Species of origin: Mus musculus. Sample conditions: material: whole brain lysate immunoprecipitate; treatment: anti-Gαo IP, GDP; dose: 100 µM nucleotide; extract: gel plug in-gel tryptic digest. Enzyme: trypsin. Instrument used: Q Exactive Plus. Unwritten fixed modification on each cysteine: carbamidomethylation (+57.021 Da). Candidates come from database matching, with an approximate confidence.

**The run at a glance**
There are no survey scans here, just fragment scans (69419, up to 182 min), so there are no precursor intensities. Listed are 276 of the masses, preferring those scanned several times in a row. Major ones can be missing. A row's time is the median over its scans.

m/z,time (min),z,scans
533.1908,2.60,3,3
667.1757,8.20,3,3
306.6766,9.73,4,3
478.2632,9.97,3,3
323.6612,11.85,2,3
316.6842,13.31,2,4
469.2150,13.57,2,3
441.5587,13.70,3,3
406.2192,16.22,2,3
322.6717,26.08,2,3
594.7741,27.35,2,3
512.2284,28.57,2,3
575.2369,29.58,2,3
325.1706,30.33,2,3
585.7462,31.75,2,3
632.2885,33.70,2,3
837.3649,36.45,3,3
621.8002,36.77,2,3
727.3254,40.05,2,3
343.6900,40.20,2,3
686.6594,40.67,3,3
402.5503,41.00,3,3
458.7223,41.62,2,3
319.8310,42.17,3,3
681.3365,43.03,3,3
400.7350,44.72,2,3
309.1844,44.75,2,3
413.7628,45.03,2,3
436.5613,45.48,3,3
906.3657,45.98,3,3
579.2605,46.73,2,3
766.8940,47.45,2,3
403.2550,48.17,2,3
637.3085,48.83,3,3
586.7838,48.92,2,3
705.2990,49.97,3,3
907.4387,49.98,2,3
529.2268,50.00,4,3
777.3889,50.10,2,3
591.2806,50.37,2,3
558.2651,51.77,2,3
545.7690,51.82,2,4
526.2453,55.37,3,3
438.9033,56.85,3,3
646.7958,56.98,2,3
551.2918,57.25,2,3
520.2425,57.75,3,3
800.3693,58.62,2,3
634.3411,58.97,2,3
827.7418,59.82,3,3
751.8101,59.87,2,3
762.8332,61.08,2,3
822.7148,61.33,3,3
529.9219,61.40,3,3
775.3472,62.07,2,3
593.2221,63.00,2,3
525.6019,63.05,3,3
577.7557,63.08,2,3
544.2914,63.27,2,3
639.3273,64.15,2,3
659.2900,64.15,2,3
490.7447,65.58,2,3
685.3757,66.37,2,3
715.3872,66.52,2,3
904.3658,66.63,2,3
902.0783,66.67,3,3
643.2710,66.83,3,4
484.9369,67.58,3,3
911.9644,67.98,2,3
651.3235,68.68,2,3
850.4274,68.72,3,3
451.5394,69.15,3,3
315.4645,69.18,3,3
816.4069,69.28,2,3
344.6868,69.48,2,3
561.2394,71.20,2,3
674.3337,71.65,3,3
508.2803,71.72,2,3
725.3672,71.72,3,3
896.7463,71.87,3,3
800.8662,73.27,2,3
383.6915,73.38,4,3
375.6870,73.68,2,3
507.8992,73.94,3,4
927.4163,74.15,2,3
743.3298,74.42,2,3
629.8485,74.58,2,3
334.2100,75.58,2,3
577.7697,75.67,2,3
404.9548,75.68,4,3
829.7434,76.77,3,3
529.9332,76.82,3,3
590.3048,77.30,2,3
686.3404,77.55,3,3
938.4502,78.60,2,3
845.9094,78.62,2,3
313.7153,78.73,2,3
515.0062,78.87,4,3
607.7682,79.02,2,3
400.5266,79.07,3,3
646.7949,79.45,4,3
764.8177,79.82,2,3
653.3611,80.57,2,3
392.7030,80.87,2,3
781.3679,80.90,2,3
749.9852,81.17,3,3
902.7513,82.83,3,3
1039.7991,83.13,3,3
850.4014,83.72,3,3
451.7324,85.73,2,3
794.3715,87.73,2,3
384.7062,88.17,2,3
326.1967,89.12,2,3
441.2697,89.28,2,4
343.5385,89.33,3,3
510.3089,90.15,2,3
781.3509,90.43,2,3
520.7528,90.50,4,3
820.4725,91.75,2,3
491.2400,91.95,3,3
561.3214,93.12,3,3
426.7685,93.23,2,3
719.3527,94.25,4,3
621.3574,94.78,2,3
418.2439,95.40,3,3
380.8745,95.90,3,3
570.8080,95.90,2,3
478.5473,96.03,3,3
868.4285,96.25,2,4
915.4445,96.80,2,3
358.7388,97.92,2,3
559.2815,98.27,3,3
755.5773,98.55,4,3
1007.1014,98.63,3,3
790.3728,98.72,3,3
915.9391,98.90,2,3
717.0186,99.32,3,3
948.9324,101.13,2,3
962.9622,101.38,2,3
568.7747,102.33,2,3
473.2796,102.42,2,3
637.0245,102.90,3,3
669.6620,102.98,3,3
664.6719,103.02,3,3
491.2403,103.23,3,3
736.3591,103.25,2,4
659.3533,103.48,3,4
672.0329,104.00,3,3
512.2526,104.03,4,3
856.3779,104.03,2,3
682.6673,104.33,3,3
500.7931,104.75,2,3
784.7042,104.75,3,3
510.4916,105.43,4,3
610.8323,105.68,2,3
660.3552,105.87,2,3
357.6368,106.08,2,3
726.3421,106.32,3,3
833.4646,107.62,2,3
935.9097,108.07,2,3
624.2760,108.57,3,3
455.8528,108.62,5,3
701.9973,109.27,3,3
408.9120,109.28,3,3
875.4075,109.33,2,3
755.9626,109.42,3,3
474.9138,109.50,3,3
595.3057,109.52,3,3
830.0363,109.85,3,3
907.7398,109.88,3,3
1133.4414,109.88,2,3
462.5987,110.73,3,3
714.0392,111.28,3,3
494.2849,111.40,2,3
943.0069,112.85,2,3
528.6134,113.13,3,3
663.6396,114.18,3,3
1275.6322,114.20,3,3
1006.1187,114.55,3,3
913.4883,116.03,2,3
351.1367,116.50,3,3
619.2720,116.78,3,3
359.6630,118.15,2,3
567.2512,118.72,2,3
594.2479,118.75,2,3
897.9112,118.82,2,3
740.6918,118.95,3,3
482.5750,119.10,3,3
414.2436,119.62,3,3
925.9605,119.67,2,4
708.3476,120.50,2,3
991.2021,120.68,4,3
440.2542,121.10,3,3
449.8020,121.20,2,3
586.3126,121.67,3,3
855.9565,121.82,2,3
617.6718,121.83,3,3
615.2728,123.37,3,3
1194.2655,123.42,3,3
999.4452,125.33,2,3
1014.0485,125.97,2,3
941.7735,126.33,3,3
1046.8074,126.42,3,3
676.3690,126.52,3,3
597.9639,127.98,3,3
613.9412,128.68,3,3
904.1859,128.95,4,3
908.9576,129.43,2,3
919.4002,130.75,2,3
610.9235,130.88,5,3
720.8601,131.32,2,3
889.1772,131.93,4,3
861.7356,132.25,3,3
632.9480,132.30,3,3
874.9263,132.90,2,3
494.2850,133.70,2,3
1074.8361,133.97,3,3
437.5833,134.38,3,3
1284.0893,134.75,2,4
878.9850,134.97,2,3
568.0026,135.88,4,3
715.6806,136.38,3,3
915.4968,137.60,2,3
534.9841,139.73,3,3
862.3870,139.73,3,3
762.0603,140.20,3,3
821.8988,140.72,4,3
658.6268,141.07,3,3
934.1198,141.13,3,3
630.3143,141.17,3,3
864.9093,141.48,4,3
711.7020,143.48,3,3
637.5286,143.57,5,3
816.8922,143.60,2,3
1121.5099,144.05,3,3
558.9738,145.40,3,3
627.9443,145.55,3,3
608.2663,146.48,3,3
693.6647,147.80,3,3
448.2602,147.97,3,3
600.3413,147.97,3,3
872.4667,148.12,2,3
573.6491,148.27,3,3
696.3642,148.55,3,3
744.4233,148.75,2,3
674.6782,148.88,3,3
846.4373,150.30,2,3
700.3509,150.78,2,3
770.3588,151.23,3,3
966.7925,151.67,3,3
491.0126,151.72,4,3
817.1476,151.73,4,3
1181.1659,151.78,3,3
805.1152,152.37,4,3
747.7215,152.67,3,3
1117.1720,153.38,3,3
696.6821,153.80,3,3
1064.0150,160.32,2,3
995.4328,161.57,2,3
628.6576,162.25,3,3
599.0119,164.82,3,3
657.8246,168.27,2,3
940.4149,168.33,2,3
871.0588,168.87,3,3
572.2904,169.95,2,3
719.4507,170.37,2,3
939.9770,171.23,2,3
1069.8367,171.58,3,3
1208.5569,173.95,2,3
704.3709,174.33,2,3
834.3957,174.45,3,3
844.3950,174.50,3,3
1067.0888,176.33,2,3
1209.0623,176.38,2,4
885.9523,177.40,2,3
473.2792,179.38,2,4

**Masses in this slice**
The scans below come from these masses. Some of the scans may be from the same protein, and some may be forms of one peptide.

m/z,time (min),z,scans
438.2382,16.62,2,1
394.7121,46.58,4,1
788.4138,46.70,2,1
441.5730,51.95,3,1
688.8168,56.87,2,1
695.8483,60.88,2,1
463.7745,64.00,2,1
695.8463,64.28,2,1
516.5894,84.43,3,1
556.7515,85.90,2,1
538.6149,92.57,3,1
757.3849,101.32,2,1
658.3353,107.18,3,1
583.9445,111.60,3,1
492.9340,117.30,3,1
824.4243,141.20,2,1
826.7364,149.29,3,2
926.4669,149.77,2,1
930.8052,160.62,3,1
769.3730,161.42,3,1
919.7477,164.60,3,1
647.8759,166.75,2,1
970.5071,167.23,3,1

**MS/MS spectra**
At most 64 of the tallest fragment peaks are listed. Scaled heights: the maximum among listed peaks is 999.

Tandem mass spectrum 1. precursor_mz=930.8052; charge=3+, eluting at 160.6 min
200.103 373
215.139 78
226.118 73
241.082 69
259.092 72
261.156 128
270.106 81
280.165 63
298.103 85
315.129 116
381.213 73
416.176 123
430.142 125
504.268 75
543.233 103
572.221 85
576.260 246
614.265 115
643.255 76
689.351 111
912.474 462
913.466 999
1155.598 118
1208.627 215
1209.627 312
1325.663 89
Top candidate: AQDTAELFFEDVRLPANALLGEENK
Probability: 0.90
Source protein: Long-chain specific acyl-CoA dehydrogenase, mitochondrial (Acadl, P51174)
Fragment matches: b2 200.103 | y2 261.156 | b3-17 298.103 | b3 315.129 | b4 416.176 | y5 576.260 | y6 689.351 | y11 1155.598

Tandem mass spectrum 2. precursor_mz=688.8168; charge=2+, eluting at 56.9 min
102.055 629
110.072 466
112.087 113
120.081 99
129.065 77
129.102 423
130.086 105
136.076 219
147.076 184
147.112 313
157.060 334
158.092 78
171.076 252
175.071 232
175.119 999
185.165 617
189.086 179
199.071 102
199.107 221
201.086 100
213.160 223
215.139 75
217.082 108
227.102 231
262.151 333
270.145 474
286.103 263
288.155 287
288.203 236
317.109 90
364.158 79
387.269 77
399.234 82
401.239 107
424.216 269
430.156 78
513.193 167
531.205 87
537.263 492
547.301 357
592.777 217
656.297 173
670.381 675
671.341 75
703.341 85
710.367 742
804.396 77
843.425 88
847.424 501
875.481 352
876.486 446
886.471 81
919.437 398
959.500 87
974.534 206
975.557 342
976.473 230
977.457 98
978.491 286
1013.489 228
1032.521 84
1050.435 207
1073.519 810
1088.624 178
Top candidate: SSEPEHYCLVR
Probability: 0.99
Source protein: Inositol-trisphosphate 3-kinase A (Itpka, Q8R071)
Fragment matches: imm(E) 102.055 | imm(H) 110.072 | imm(R-17) 112.087 | imm(Y) 136.076 | a2 147.076 | b2-18 157.060 | y1-17 158.092 | b2 175.071 | y1 175.119 | b3-18 286.103 | y3 387.269 | y6^2 424.216 | y8^2 537.263 | y4 547.301 | y9-18^2 592.777 | y5 710.367 | y6 847.424 | y7 976.473 | y8 1073.519

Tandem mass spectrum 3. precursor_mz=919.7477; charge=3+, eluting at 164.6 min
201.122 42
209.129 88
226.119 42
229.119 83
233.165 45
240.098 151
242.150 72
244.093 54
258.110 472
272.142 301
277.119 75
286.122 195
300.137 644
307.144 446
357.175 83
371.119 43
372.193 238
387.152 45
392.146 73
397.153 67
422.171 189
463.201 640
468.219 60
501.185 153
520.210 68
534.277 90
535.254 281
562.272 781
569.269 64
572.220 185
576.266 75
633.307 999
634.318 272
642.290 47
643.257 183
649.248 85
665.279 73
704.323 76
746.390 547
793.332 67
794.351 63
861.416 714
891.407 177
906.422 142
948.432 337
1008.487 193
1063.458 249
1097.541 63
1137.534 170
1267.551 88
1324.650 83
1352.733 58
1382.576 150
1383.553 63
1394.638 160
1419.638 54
Top candidate: DGESYLQLQDLLDGFDGPCVLDCK
Probability: 0.99
Source protein: Inositol-trisphosphate 3-kinase A (Itpka, Q8R071)
Fragment matches: y2 307.144 | LQD internal 357.175 | b4-18 371.119 | y3 422.171 | y4 535.254 | y5 634.318 | b6 665.279 | b7 793.332 | y6 794.351 | y7 891.407 | b8 906.422 | y8 948.432 | y9 1063.458 | y11 1267.551 | y12 1382.576

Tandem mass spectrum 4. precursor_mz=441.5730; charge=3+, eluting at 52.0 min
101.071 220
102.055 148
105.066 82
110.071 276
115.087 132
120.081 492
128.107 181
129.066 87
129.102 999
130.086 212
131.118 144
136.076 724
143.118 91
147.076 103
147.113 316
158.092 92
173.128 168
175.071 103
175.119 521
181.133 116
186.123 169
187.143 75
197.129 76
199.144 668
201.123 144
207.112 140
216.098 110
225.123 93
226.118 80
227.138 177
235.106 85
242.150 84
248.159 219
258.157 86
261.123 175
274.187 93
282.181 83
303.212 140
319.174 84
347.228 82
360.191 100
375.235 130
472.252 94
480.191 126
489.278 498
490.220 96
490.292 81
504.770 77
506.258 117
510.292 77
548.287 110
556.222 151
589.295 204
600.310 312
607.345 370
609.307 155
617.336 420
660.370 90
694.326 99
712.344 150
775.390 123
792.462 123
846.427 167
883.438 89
Top candidate: DKYVTVQNTVR
Probability: 0.98
Source protein: Acyl-coenzyme A thioesterase 9, mitochondrial (Acot9, Q9R0X4) (or a close relative)
Fragment matches: imm(Q) 101.071 | imm(Y) 136.076 | y1-17 158.092 | y1 175.119 | b2-18 226.118 | y2 274.187 | y3 375.235 | y4-17 472.252 | y4 489.278 | b4 506.258 | b5-18 589.295 | y5-17 600.310 | y5 617.336

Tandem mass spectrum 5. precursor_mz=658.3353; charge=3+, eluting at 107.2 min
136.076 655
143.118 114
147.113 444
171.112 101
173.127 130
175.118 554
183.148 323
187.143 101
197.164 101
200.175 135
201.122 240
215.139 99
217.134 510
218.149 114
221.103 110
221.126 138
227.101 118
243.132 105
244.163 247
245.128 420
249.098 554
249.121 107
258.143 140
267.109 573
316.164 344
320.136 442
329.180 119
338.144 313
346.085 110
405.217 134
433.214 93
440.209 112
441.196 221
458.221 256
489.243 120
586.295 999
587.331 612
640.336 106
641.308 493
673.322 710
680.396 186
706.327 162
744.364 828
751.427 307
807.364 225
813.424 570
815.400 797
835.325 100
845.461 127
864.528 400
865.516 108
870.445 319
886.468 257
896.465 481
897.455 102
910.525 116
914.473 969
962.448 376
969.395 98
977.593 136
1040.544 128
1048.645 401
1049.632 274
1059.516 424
Top candidate: RPVSFPETPFAASPAGADR
Probability: 0.99
Source protein: Signal-induced proliferation-associated 1-like protein 3 (Sipa1l3, G3X9J0)
Fragment matches: y1 175.118 | y5^2 245.128 | PFA internal 316.164 | y5 489.243 | y6 586.295 | b5 587.331 | y7 673.322 | y8 744.364 | b7 813.424 | y9 815.400 | b8-18 896.465 | b8-17 897.455 | b8 914.473 | y11 1059.516

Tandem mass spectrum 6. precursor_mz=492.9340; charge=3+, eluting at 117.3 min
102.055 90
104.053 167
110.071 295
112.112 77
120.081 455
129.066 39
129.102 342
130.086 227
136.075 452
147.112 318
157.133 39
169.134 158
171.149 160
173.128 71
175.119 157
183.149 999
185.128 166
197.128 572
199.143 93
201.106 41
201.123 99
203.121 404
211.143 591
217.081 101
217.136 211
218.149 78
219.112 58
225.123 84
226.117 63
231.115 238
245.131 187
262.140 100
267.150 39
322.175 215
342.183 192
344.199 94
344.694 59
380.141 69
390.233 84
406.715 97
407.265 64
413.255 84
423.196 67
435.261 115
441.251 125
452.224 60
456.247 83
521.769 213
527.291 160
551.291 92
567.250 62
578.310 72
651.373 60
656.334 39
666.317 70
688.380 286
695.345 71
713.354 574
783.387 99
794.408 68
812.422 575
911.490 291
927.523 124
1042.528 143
Top candidate: [Gln->pyro-Glu]-QLPLMVVGEHKDK
Probability: 0.99
Source protein: WD repeat-containing protein 47 (Wdr47, Q8CGF6)
Fragment matches: imm(E) 102.055 | imm(M) 104.053 | imm(H) 110.071 | y1-18 129.102 | y1-17 130.086 | y1 147.112 | a2 197.128 | b2 225.123 | y2 262.140 | b3 322.175 | PLM internal 342.183 | LMV internal 344.199 | y3 390.233 | y7^2 406.715 | a4 407.265 | VGEH internal 423.196 | b4 435.261 | PLMV internal 441.251 | GEHK internal 452.224 | y8^2 456.247 | y9^2 521.769 | y4 527.291 | y10^2 578.310 | y5 656.334 | y6-18 695.345 | y6 713.354 | y7-18 794.408 | y7 812.422 | y8 911.490 | y9 1042.528

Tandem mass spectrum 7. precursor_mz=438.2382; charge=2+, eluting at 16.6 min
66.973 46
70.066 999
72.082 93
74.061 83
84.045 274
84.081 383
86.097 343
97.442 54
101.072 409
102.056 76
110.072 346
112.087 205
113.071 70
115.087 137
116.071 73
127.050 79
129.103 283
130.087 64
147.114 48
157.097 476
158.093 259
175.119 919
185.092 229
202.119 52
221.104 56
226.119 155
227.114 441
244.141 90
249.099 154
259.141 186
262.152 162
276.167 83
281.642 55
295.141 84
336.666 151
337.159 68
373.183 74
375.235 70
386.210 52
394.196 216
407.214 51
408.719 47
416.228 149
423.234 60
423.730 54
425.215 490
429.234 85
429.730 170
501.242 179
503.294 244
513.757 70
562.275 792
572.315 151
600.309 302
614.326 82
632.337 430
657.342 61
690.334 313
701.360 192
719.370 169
Top candidate: SREQVTR
Probability: 0.99
Source protein: Inositol-trisphosphate 3-kinase A (Itpka, Q8R071)
Fragment matches: imm(V) 72.082 | imm(T) 74.061 | imm(E-18) 84.045 | imm(Q) 101.072 | imm(E) 102.056 | imm(R-17) 112.087 | y1-17 158.093 | y1 175.119 | b2-17 227.114 | b2 244.141 | y2-17 259.141 | y2 276.167 | b3 373.183 | y3 375.235 | y6-17^2 386.210 | precursor-18^2 429.234 | precursor-17^2 429.730 | b4 501.242 | y4 503.294 | a5 572.315 | b5 600.309 | y5-18 614.326 | y5 632.337 | b6 701.360

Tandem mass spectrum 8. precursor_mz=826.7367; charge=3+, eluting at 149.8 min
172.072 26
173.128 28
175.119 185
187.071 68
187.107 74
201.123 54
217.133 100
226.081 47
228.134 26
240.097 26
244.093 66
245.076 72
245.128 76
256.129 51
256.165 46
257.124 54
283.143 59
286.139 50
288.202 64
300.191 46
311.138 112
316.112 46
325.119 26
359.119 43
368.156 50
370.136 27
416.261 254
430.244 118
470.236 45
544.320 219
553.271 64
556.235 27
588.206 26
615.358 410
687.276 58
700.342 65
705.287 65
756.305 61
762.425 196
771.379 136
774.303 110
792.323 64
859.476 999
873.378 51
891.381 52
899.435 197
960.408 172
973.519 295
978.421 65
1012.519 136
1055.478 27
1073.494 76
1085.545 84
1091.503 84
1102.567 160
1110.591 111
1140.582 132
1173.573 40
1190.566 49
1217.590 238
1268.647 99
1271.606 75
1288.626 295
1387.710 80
Top candidate: VSN[Deamidated]GAGSMSVSLVADENPFAQGALR
Probability: 0.80
Close rivals: anything else - 0.20
Source protein: Gelsolin (Gsn, P13020), if the peptide is right
Fragment matches: SL-28 internal 173.128 | y1 175.119 | AD internal 187.071 | b2 187.107 | SL internal 201.123 | PF-28 internal 217.133 | EN-18 internal 226.081 | EN internal 244.093 | DE internal 245.076 | PF internal 245.128 | AQG internal 257.124 | VAD internal 286.139 | y2 288.202 | VSL internal 300.191 | ADE internal 316.112 | DEN internal 359.119 | y4 416.261 | y8^2 430.244 | y5 544.320 | b7-18 556.235 | y6 615.358 | b8-18 687.276 | b8 705.287 | y7 762.425 | b9-18 774.303 | b9 792.323 | y8 859.476 | b10-18 873.378 | b10 891.381 | b11-18 960.408 | y9 973.519 | b11 978.421 | b12-18 1073.494 | y10-17 1085.545 | b12 1091.503 | y10 1102.567 | b13 1190.566 | y11 1217.590 | y12-17 1271.606 | y12 1288.626

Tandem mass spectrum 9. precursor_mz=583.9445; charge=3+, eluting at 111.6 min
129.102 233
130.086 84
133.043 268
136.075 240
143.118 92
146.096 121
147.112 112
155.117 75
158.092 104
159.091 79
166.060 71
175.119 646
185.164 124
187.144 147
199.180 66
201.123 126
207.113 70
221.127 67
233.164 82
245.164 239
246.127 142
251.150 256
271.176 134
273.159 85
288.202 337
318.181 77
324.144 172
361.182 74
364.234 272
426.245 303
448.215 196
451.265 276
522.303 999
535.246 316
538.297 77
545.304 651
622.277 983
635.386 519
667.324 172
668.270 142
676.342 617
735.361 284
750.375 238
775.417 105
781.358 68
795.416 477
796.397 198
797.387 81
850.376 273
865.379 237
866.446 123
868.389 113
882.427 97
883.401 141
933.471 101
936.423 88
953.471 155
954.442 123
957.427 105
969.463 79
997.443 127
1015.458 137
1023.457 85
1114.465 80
Top candidate: WHTQDLSFLSSSADR
Probability: 0.99
Source protein: WD repeat-containing protein 47 (Wdr47, Q8CGF6)
Fragment matches: y1-17 158.092 | imm(W) 159.091 | y1 175.119 | b2 324.144 | y3 361.182 | y4 448.215 | y5 535.246 | y6 622.277 | b5 668.270 | y7 735.361 | b6 781.358 | b7-18 850.376 | b7 868.389 | y8 882.427 | y9 969.463 | b8-18 997.443 | b8 1015.458

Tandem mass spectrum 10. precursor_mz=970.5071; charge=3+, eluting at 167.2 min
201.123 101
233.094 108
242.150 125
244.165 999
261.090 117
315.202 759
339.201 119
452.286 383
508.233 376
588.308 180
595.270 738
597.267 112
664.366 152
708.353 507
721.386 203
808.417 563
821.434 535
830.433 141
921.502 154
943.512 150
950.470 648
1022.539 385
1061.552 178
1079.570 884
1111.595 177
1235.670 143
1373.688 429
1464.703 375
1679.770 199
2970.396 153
Top candidate: LGAPISSGLSDLFDLTSGVGTLSGSYVAPK
Probability: 0.90
Source protein: AP-1 complex subunit beta-1 (Ap1b1, O35643)
Fragment matches: IS internal 201.123 | b3 242.150 | y2 244.165 | y3 315.202 | b4 339.201 | b5 452.286 | y6 664.366 | y7 721.386 | y8 808.417 | y9 921.502 | y10 1022.539 | y11-18 1061.552 | y11 1079.570 | b12 1111.595 | y13 1235.670 | b14 1373.688

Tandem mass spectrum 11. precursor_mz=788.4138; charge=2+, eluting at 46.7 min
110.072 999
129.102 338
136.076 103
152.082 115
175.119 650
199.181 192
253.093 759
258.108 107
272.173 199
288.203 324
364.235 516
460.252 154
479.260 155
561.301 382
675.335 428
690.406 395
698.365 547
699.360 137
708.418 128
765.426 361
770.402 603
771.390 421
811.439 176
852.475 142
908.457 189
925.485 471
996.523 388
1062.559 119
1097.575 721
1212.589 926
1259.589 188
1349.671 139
Top candidate: LIHDTANIHTSTPR
Probability: 0.99
Source protein: WD repeat-containing protein 47 (Wdr47, Q8CGF6)
Fragment matches: imm(H) 110.072 | y1 175.119 | a2 199.181 | HD internal 253.093 | y2 272.173 | b3 364.235 | y4 460.252 | b4 479.260 | y5 561.301 | y12^2 675.335 | y6 698.365 | y7 811.439 | y8-17 908.457 | y8 925.485 | y9 996.523 | y10 1097.575 | y11 1212.589 | y12 1349.671

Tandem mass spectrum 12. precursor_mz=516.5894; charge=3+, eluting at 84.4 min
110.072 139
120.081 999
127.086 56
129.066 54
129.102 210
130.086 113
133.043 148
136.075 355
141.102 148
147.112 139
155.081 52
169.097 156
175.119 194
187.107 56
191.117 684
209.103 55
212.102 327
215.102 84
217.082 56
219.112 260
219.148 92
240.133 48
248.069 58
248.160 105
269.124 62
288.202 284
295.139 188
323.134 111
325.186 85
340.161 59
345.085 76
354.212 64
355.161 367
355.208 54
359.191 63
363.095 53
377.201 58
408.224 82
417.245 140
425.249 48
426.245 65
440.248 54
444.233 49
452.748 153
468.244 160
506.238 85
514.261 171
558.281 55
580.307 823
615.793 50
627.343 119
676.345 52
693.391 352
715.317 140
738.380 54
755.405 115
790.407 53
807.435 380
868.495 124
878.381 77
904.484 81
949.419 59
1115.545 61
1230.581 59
Top candidate: AFVDSCLQLHETK
Probability: 0.99
Source protein: Long-chain specific acyl-CoA dehydrogenase, mitochondrial (Acadl, P51174)
Fragment matches: imm(H) 110.072 | imm(F) 120.081 | y1-18 129.102 | y1-17 130.086 | imm(C(cam)) 133.043 | y1 147.112 | a2 191.117 | b2 219.112 | y2 248.160 | DSC-18 internal 345.085 | y3-18 359.191 | DSC internal 363.095 | y3 377.201 | y4 514.261 | y9^2 558.281 | y10^2 615.793 | y5 627.343 | y6-17 738.380 | y6 755.405 | y7 868.495 | y9 1115.545 | y10 1230.581
Probably mixed in: AGPNIYELR [z=2] - b2 129.066 | y1 175.119 | y2 288.202 | b4 340.161 | y3 417.245 | y4 580.307 | y5 693.391 | y6 807.435 | y7 904.484

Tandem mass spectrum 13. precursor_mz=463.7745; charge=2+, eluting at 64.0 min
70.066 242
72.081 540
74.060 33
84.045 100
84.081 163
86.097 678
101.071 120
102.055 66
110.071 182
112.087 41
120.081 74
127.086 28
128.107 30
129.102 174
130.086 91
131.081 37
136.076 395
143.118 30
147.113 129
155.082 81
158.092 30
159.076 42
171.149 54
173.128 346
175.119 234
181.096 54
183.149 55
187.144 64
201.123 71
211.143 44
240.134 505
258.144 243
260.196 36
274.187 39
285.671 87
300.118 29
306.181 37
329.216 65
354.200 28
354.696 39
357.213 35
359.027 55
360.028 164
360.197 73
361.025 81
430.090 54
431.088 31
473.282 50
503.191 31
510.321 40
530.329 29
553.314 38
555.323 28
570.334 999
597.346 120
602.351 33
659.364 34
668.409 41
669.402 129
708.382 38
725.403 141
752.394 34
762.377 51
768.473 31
Top candidate: ASVVPLGAGR
Probability: 0.99
Source protein: 3-beta-hydroxysteroid-Delta(8),Delta(7)-isomerase (Ebp, P70245)
Fragment matches: imm(P) 70.066 | imm(V) 72.081 | imm(L/I) 86.097 | imm(R-17) 112.087 | a2 131.081 | y1-17 158.092 | b2 159.076 | y1 175.119 | PL-28 internal 183.149 | PL internal 211.143 | b3-18 240.134 | b3 258.144 | y6^2 285.671 | a4 329.216 | b4 357.213 | y4 360.197 | y5 473.282 | y6-17 553.314 | y6 570.334 | y7 669.402 | y8 768.473

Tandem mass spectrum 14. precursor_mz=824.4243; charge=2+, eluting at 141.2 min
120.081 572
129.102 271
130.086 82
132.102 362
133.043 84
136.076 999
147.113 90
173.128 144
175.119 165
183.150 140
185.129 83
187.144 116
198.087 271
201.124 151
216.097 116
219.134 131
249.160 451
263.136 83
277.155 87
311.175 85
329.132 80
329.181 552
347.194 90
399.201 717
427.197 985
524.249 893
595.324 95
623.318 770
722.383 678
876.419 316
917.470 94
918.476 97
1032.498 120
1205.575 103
Top candidate: not identified

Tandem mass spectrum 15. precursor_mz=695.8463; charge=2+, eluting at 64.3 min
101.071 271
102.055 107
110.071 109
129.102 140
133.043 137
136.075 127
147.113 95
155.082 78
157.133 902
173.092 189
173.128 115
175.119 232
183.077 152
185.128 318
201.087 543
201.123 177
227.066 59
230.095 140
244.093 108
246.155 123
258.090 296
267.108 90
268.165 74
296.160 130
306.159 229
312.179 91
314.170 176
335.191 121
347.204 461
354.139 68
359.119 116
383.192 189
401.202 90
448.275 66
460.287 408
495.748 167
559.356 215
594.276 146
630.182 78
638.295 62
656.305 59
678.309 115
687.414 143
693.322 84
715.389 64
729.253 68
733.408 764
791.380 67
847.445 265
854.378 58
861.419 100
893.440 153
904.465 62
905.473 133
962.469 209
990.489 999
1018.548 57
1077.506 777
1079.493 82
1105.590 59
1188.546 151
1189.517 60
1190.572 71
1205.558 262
Top candidate: EALSPCPSTISTK
Probability: 0.99
Source protein: Calmodulin-regulated spectrin-associated protein 2 (Camsap2, Q8C1B1)
Fragment matches: a1 102.055 | y1-18 129.102 | imm(C(cam)) 133.043 | y1 147.113 | a2 173.092 | b2-18 183.077 | b2 201.087 | b3-18 296.160 | b3 314.170 | y3 335.191 | b4-18 383.192 | b4 401.202 | y4 448.275 | y9^2 495.748 | PCPSTI internal 656.305 | y7 733.408 | y8 893.440 | y9 990.489

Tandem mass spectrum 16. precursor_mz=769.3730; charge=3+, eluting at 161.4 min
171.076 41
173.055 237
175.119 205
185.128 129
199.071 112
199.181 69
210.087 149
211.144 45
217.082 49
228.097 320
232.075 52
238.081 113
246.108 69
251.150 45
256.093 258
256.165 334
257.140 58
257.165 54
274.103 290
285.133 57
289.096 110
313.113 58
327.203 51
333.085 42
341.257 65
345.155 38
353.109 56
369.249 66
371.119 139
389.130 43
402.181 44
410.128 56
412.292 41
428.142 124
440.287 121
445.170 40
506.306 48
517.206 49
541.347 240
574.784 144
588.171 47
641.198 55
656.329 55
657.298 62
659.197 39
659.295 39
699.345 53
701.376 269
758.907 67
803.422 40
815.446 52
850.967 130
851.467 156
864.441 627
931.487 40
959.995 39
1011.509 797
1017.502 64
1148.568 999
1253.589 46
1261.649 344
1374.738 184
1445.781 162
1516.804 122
Top candidate: DGTDGCALAALIHFYCPAVVR
Probability: 0.99
Source protein: Calmodulin-regulated spectrin-associated protein 2 (Camsap2, Q8C1B1)
Fragment matches: b2 173.055 | y1 175.119 | AL internal 185.128 | TD-18 internal 199.071 | TD internal 217.082 | CA internal 232.075 | a3 246.108 | IH internal 251.150 | b3-18 256.093 | ALA internal 256.165 | HF-28 internal 257.140 | y2-17 257.165 | b3 274.103 | HF internal 285.133 | GCA internal 289.096 | ALAA internal 327.203 | DGC internal 333.085 | LAAL internal 369.249 | b4-18 371.119 | b4 389.130 | GCAL internal 402.181 | b5-18 428.142 | y5 541.347 | y9^2 574.784 | b6-18 588.171 | y6 701.376 | y13^2 758.907 | y14^2 815.446 | y15^2 850.967 | y15^2 M+1 851.467 | y7 864.441 | y8 1011.509 | y9 1148.568 | y10 1261.649 | y11 1374.738 | y12 1445.781 | y13 1516.804

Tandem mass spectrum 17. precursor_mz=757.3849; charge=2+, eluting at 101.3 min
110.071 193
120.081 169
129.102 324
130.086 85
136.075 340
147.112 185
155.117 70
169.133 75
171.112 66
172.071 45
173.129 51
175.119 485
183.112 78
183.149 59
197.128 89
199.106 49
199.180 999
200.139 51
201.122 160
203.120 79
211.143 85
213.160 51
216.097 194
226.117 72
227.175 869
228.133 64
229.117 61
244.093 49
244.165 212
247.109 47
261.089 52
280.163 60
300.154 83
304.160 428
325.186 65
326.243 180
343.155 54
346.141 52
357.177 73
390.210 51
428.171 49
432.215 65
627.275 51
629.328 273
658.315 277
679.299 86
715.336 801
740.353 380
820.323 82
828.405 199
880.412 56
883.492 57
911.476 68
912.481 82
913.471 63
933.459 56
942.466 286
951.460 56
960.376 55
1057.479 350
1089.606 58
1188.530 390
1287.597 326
Top candidate: LIVMDNLGPEQER
Probability: 0.99
Source protein: Signal-induced proliferation-associated 1-like protein 3 (Sipa1l3, G3X9J0)
Fragment matches: LG internal 171.112 | y1 175.119 | a2 199.180 | NL-28 internal 200.139 | IV internal 213.160 | b2 227.175 | NL internal 228.133 | y2 304.160 | b3 326.243 | VMD internal 346.141 | y3 432.215 | y5 658.315 | y6 715.336 | y8 942.466 | y9 1057.479 | y10 1188.530 | y11 1287.597

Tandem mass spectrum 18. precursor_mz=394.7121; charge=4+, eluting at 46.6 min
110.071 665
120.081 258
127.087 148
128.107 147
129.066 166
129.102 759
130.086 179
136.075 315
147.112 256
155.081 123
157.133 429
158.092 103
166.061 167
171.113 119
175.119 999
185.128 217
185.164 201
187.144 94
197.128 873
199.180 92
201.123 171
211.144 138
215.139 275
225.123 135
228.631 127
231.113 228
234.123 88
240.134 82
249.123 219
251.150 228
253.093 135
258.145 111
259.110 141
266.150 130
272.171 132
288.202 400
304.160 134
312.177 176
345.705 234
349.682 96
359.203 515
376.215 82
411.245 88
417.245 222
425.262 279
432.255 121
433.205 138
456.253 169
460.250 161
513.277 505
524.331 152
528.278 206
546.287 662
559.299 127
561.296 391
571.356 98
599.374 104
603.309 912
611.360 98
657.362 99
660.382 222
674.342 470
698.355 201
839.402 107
The same neutral mass as scan 11, at another charge and at about the same time. Shared peaks include scan 11's y1, y2, y4, y5 and y6.
Top candidate: LIHDTANIHTSTPR
Probability: 0.90
Source protein: WD repeat-containing protein 47 (Wdr47, Q8CGF6)
Fragment matches: imm(H) 110.071 | y1-17 158.092 | y1 175.119 | a2 199.180 | b4^2 240.134 | y2 272.171 | y6^2 349.682 | y4 460.250 | y5 561.296 | y6 698.355

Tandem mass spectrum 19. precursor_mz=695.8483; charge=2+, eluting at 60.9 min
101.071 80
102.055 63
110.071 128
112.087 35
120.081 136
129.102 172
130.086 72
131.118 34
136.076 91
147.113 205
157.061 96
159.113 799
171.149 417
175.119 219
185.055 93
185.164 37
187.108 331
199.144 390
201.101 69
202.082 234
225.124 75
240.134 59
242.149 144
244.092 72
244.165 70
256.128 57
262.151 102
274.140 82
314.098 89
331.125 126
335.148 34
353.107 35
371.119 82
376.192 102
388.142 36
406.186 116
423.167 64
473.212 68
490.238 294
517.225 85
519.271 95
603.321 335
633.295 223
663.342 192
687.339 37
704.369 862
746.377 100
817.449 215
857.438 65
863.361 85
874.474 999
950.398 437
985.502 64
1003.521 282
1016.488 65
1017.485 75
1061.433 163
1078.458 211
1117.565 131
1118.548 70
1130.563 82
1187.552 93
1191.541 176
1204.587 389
Top candidate: SVSNEGLTLNNSR
Probability: 0.99
Source protein: Calmodulin-regulated spectrin-associated protein 2 (Camsap2, Q8C1B1)
Fragment matches: imm(E) 102.055 | imm(R-17) 112.087 | a2 159.113 | y1 175.119 | b2 187.108 | SN internal 202.082 | NE internal 244.092 | b3-18 256.128 | y2 262.151 | b3 274.140 | SNE internal 331.125 | y3 376.192 | y4-17 473.212 | y4 490.238 | b5 517.225 | y5 603.321 | y6 704.369 | y7 817.449 | y8-17 857.438 | y8 874.474 | y9-18 985.502 | y9 1003.521 | y10 1117.565 | y11-17 1187.552 | y11 1204.587

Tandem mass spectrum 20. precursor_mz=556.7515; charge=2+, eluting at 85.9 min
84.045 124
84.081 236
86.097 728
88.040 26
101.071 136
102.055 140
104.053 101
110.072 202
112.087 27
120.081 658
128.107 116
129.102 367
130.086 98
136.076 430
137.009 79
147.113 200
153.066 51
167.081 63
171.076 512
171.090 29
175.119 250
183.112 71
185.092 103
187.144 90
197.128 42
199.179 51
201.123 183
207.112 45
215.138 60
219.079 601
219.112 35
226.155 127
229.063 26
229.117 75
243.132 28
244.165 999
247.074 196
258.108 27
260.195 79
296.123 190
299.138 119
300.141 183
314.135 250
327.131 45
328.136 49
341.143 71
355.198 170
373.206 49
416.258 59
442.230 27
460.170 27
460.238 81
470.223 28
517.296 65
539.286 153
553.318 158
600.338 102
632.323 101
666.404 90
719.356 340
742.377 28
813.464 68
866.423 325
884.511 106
Top candidate: DMFSDEQLK
Probability: 0.99
Source protein: Rho guanine nucleotide exchange factor 9 (Arhgef9, Q3UTH8)
Fragment matches: imm(E-18) 84.045 | imm(K-17) 84.081 | imm(L/I) 86.097 | a1 88.040 | imm(Q) 101.071 | imm(E) 102.055 | imm(M) 104.053 | imm(F) 120.081 | y1-18 129.102 | y1-17 130.086 | y1 147.113 | a2 219.079 | b2-18 229.063 | b2 247.074 | y2 260.195 | SDEQ internal 460.170 | y4 517.296 | y5 632.323 | y6 719.356 | y7 866.423

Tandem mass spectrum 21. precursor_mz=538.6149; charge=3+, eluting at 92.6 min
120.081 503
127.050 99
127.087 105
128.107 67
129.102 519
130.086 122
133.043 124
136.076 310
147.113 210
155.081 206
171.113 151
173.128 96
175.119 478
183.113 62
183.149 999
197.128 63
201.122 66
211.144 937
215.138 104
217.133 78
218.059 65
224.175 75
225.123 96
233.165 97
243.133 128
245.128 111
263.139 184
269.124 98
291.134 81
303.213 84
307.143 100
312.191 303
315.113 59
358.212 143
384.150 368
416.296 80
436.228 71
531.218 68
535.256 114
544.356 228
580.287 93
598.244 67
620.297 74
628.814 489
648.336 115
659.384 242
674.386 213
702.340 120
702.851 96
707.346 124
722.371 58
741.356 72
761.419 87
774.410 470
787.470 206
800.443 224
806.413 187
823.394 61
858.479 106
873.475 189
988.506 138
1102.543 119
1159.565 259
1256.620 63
Top candidate: PLFPGNDVDDQLKR
Probability: 0.99
Source protein: Cyclin-dependent kinase 5 (Cdk5, P49615)
Fragment matches: imm(F) 120.081 | PG-28 internal 127.087 | PG internal 155.081 | y1 175.119 | a2 183.149 | b2 211.144 | FP-28 internal 217.133 | FP internal 245.128 | PGN internal 269.124 | y2 303.213 | b3 358.212 | PGND internal 384.150 | y3 416.296 | y4 544.356 | y10^2 580.287 | PGNDVD internal 598.244 | y11-17^2 620.297 | y11^2 628.814 | y5 659.384 | b7 741.356 | y6 774.410 | b8-17 823.394 | y7 873.475 | y8 988.506 | y9 1102.543 | y10 1159.565 | y11 1256.620

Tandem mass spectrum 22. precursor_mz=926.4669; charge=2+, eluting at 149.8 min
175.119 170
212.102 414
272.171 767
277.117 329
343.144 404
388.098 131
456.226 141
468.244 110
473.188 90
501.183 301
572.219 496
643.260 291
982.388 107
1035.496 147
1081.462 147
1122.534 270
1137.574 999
Top candidate: EFILNISPYAPYGDPR
Probability: 0.80
Close rivals: anything else - 0.20
Source protein: Isoform 3 of Synaptotagmin-7 (Syt7, Q9R0N7-3) (or a close relative), if the peptide is right
Fragment matches: y1 175.119 | y2 272.171 | b2 277.117 | y9 1035.496 | y10 1122.534

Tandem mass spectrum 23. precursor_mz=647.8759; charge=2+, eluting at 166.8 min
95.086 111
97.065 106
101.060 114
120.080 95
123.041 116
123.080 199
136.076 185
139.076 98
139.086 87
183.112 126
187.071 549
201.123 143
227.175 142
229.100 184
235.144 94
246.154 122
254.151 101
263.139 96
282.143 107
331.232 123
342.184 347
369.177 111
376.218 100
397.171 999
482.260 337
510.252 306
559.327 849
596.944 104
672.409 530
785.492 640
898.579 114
Top candidate: [Gln->pyro-Glu]-QVADIILPMLAK
Probability: 0.99
Source protein: Huntingtin (Htt, P42859)
Fragment matches: a2 183.112 | AD internal 187.071 | y2-17 201.123 | II internal 227.175 | PM internal 229.100 | a3 254.151 | b3 282.143 | y3 331.232 | LPM internal 342.184 | a4 369.177 | b4 397.171 | a5 482.260 | b5 510.252 | y5 559.327 | y6 672.409 | y7 785.492 | y8 898.579

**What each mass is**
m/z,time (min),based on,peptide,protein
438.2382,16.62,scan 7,SREQVTR,Itpka
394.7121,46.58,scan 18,LIHDTANIHTSTPR,Wdr47
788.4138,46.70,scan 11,LIHDTANIHTSTPR,Wdr47
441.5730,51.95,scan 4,DKYVTVQNTVR,Acot9 (or a close relative)
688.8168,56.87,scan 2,SSEPEHYCLVR,Itpka
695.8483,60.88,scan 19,SVSNEGLTLNNSR,Camsap2
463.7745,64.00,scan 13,ASVVPLGAGR,Ebp
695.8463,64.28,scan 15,EALSPCPSTISTK,Camsap2
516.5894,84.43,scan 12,AFVDSCLQLHETK,Acadl
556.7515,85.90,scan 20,DMFSDEQLK,Arhgef9
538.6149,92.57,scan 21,PLFPGNDVDDQLKR,Cdk5
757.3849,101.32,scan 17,LIVMDNLGPEQER,Sipa1l3
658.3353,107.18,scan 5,RPVSFPETPFAASPAGADR,Sipa1l3
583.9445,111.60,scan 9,WHTQDLSFLSSSADR,Wdr47
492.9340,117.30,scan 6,[Gln->pyro-Glu]-QLPLMVVGEHKDK,Wdr47
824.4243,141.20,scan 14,no label,-
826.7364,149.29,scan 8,VSN[Deamidated]GAGSMSVSLVADENPFAQGALR (uncertain),"Gsn, if the peptide is right"
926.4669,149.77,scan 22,EFILNISPYAPYGDPR (uncertain),"Syt7 (or a close relative), if the peptide is right"
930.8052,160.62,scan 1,AQDTAELFFEDVRLPANALLGEENK,Acadl
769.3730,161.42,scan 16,DGTDGCALAALIHFYCPAVVR,Camsap2
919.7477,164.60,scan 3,DGESYLQLQDLLDGFDGPCVLDCK,Itpka
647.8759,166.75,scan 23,[Gln->pyro-Glu]-QVADIILPMLAK,Htt
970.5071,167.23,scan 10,LGAPISSGLSDLFDLTSGVGTLSGSYVAPK,Ap1b1

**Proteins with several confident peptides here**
- Scans 1 and 12: 2 peptides of Long-chain specific acyl-CoA dehydrogenase, mitochondrial (Acadl, P51174). These scans cover residues 255-279 and 346-358 of its 430 residues.
- Scans 2, 3 and 7: 3 peptides of Inositol-trisphosphate 3-kinase A (Itpka, Q8R071). These scans cover residues 209-219, 239-262 and 349-355 of its 459 residues.
- Scans 5 and 17: 2 peptides of Signal-induced proliferation-associated 1-like protein 3 (Sipa1l3, G3X9J0). These scans cover residues 1126-1144 and 1511-1523 of its 1776 residues.
- Scans 6, 9, 11 and 18: 3 peptides of WD repeat-containing protein 47 (Wdr47, Q8CGF6). These scans cover residues 532-545, 879-891 and 897-911 of its 920 residues.
- Scans 15, 16 and 19: 3 peptides of Calmodulin-regulated spectrin-associated protein 2 (Camsap2, Q8C1B1). These scans cover residues 240-260, 437-449 and 644-656 of its 1461 residues.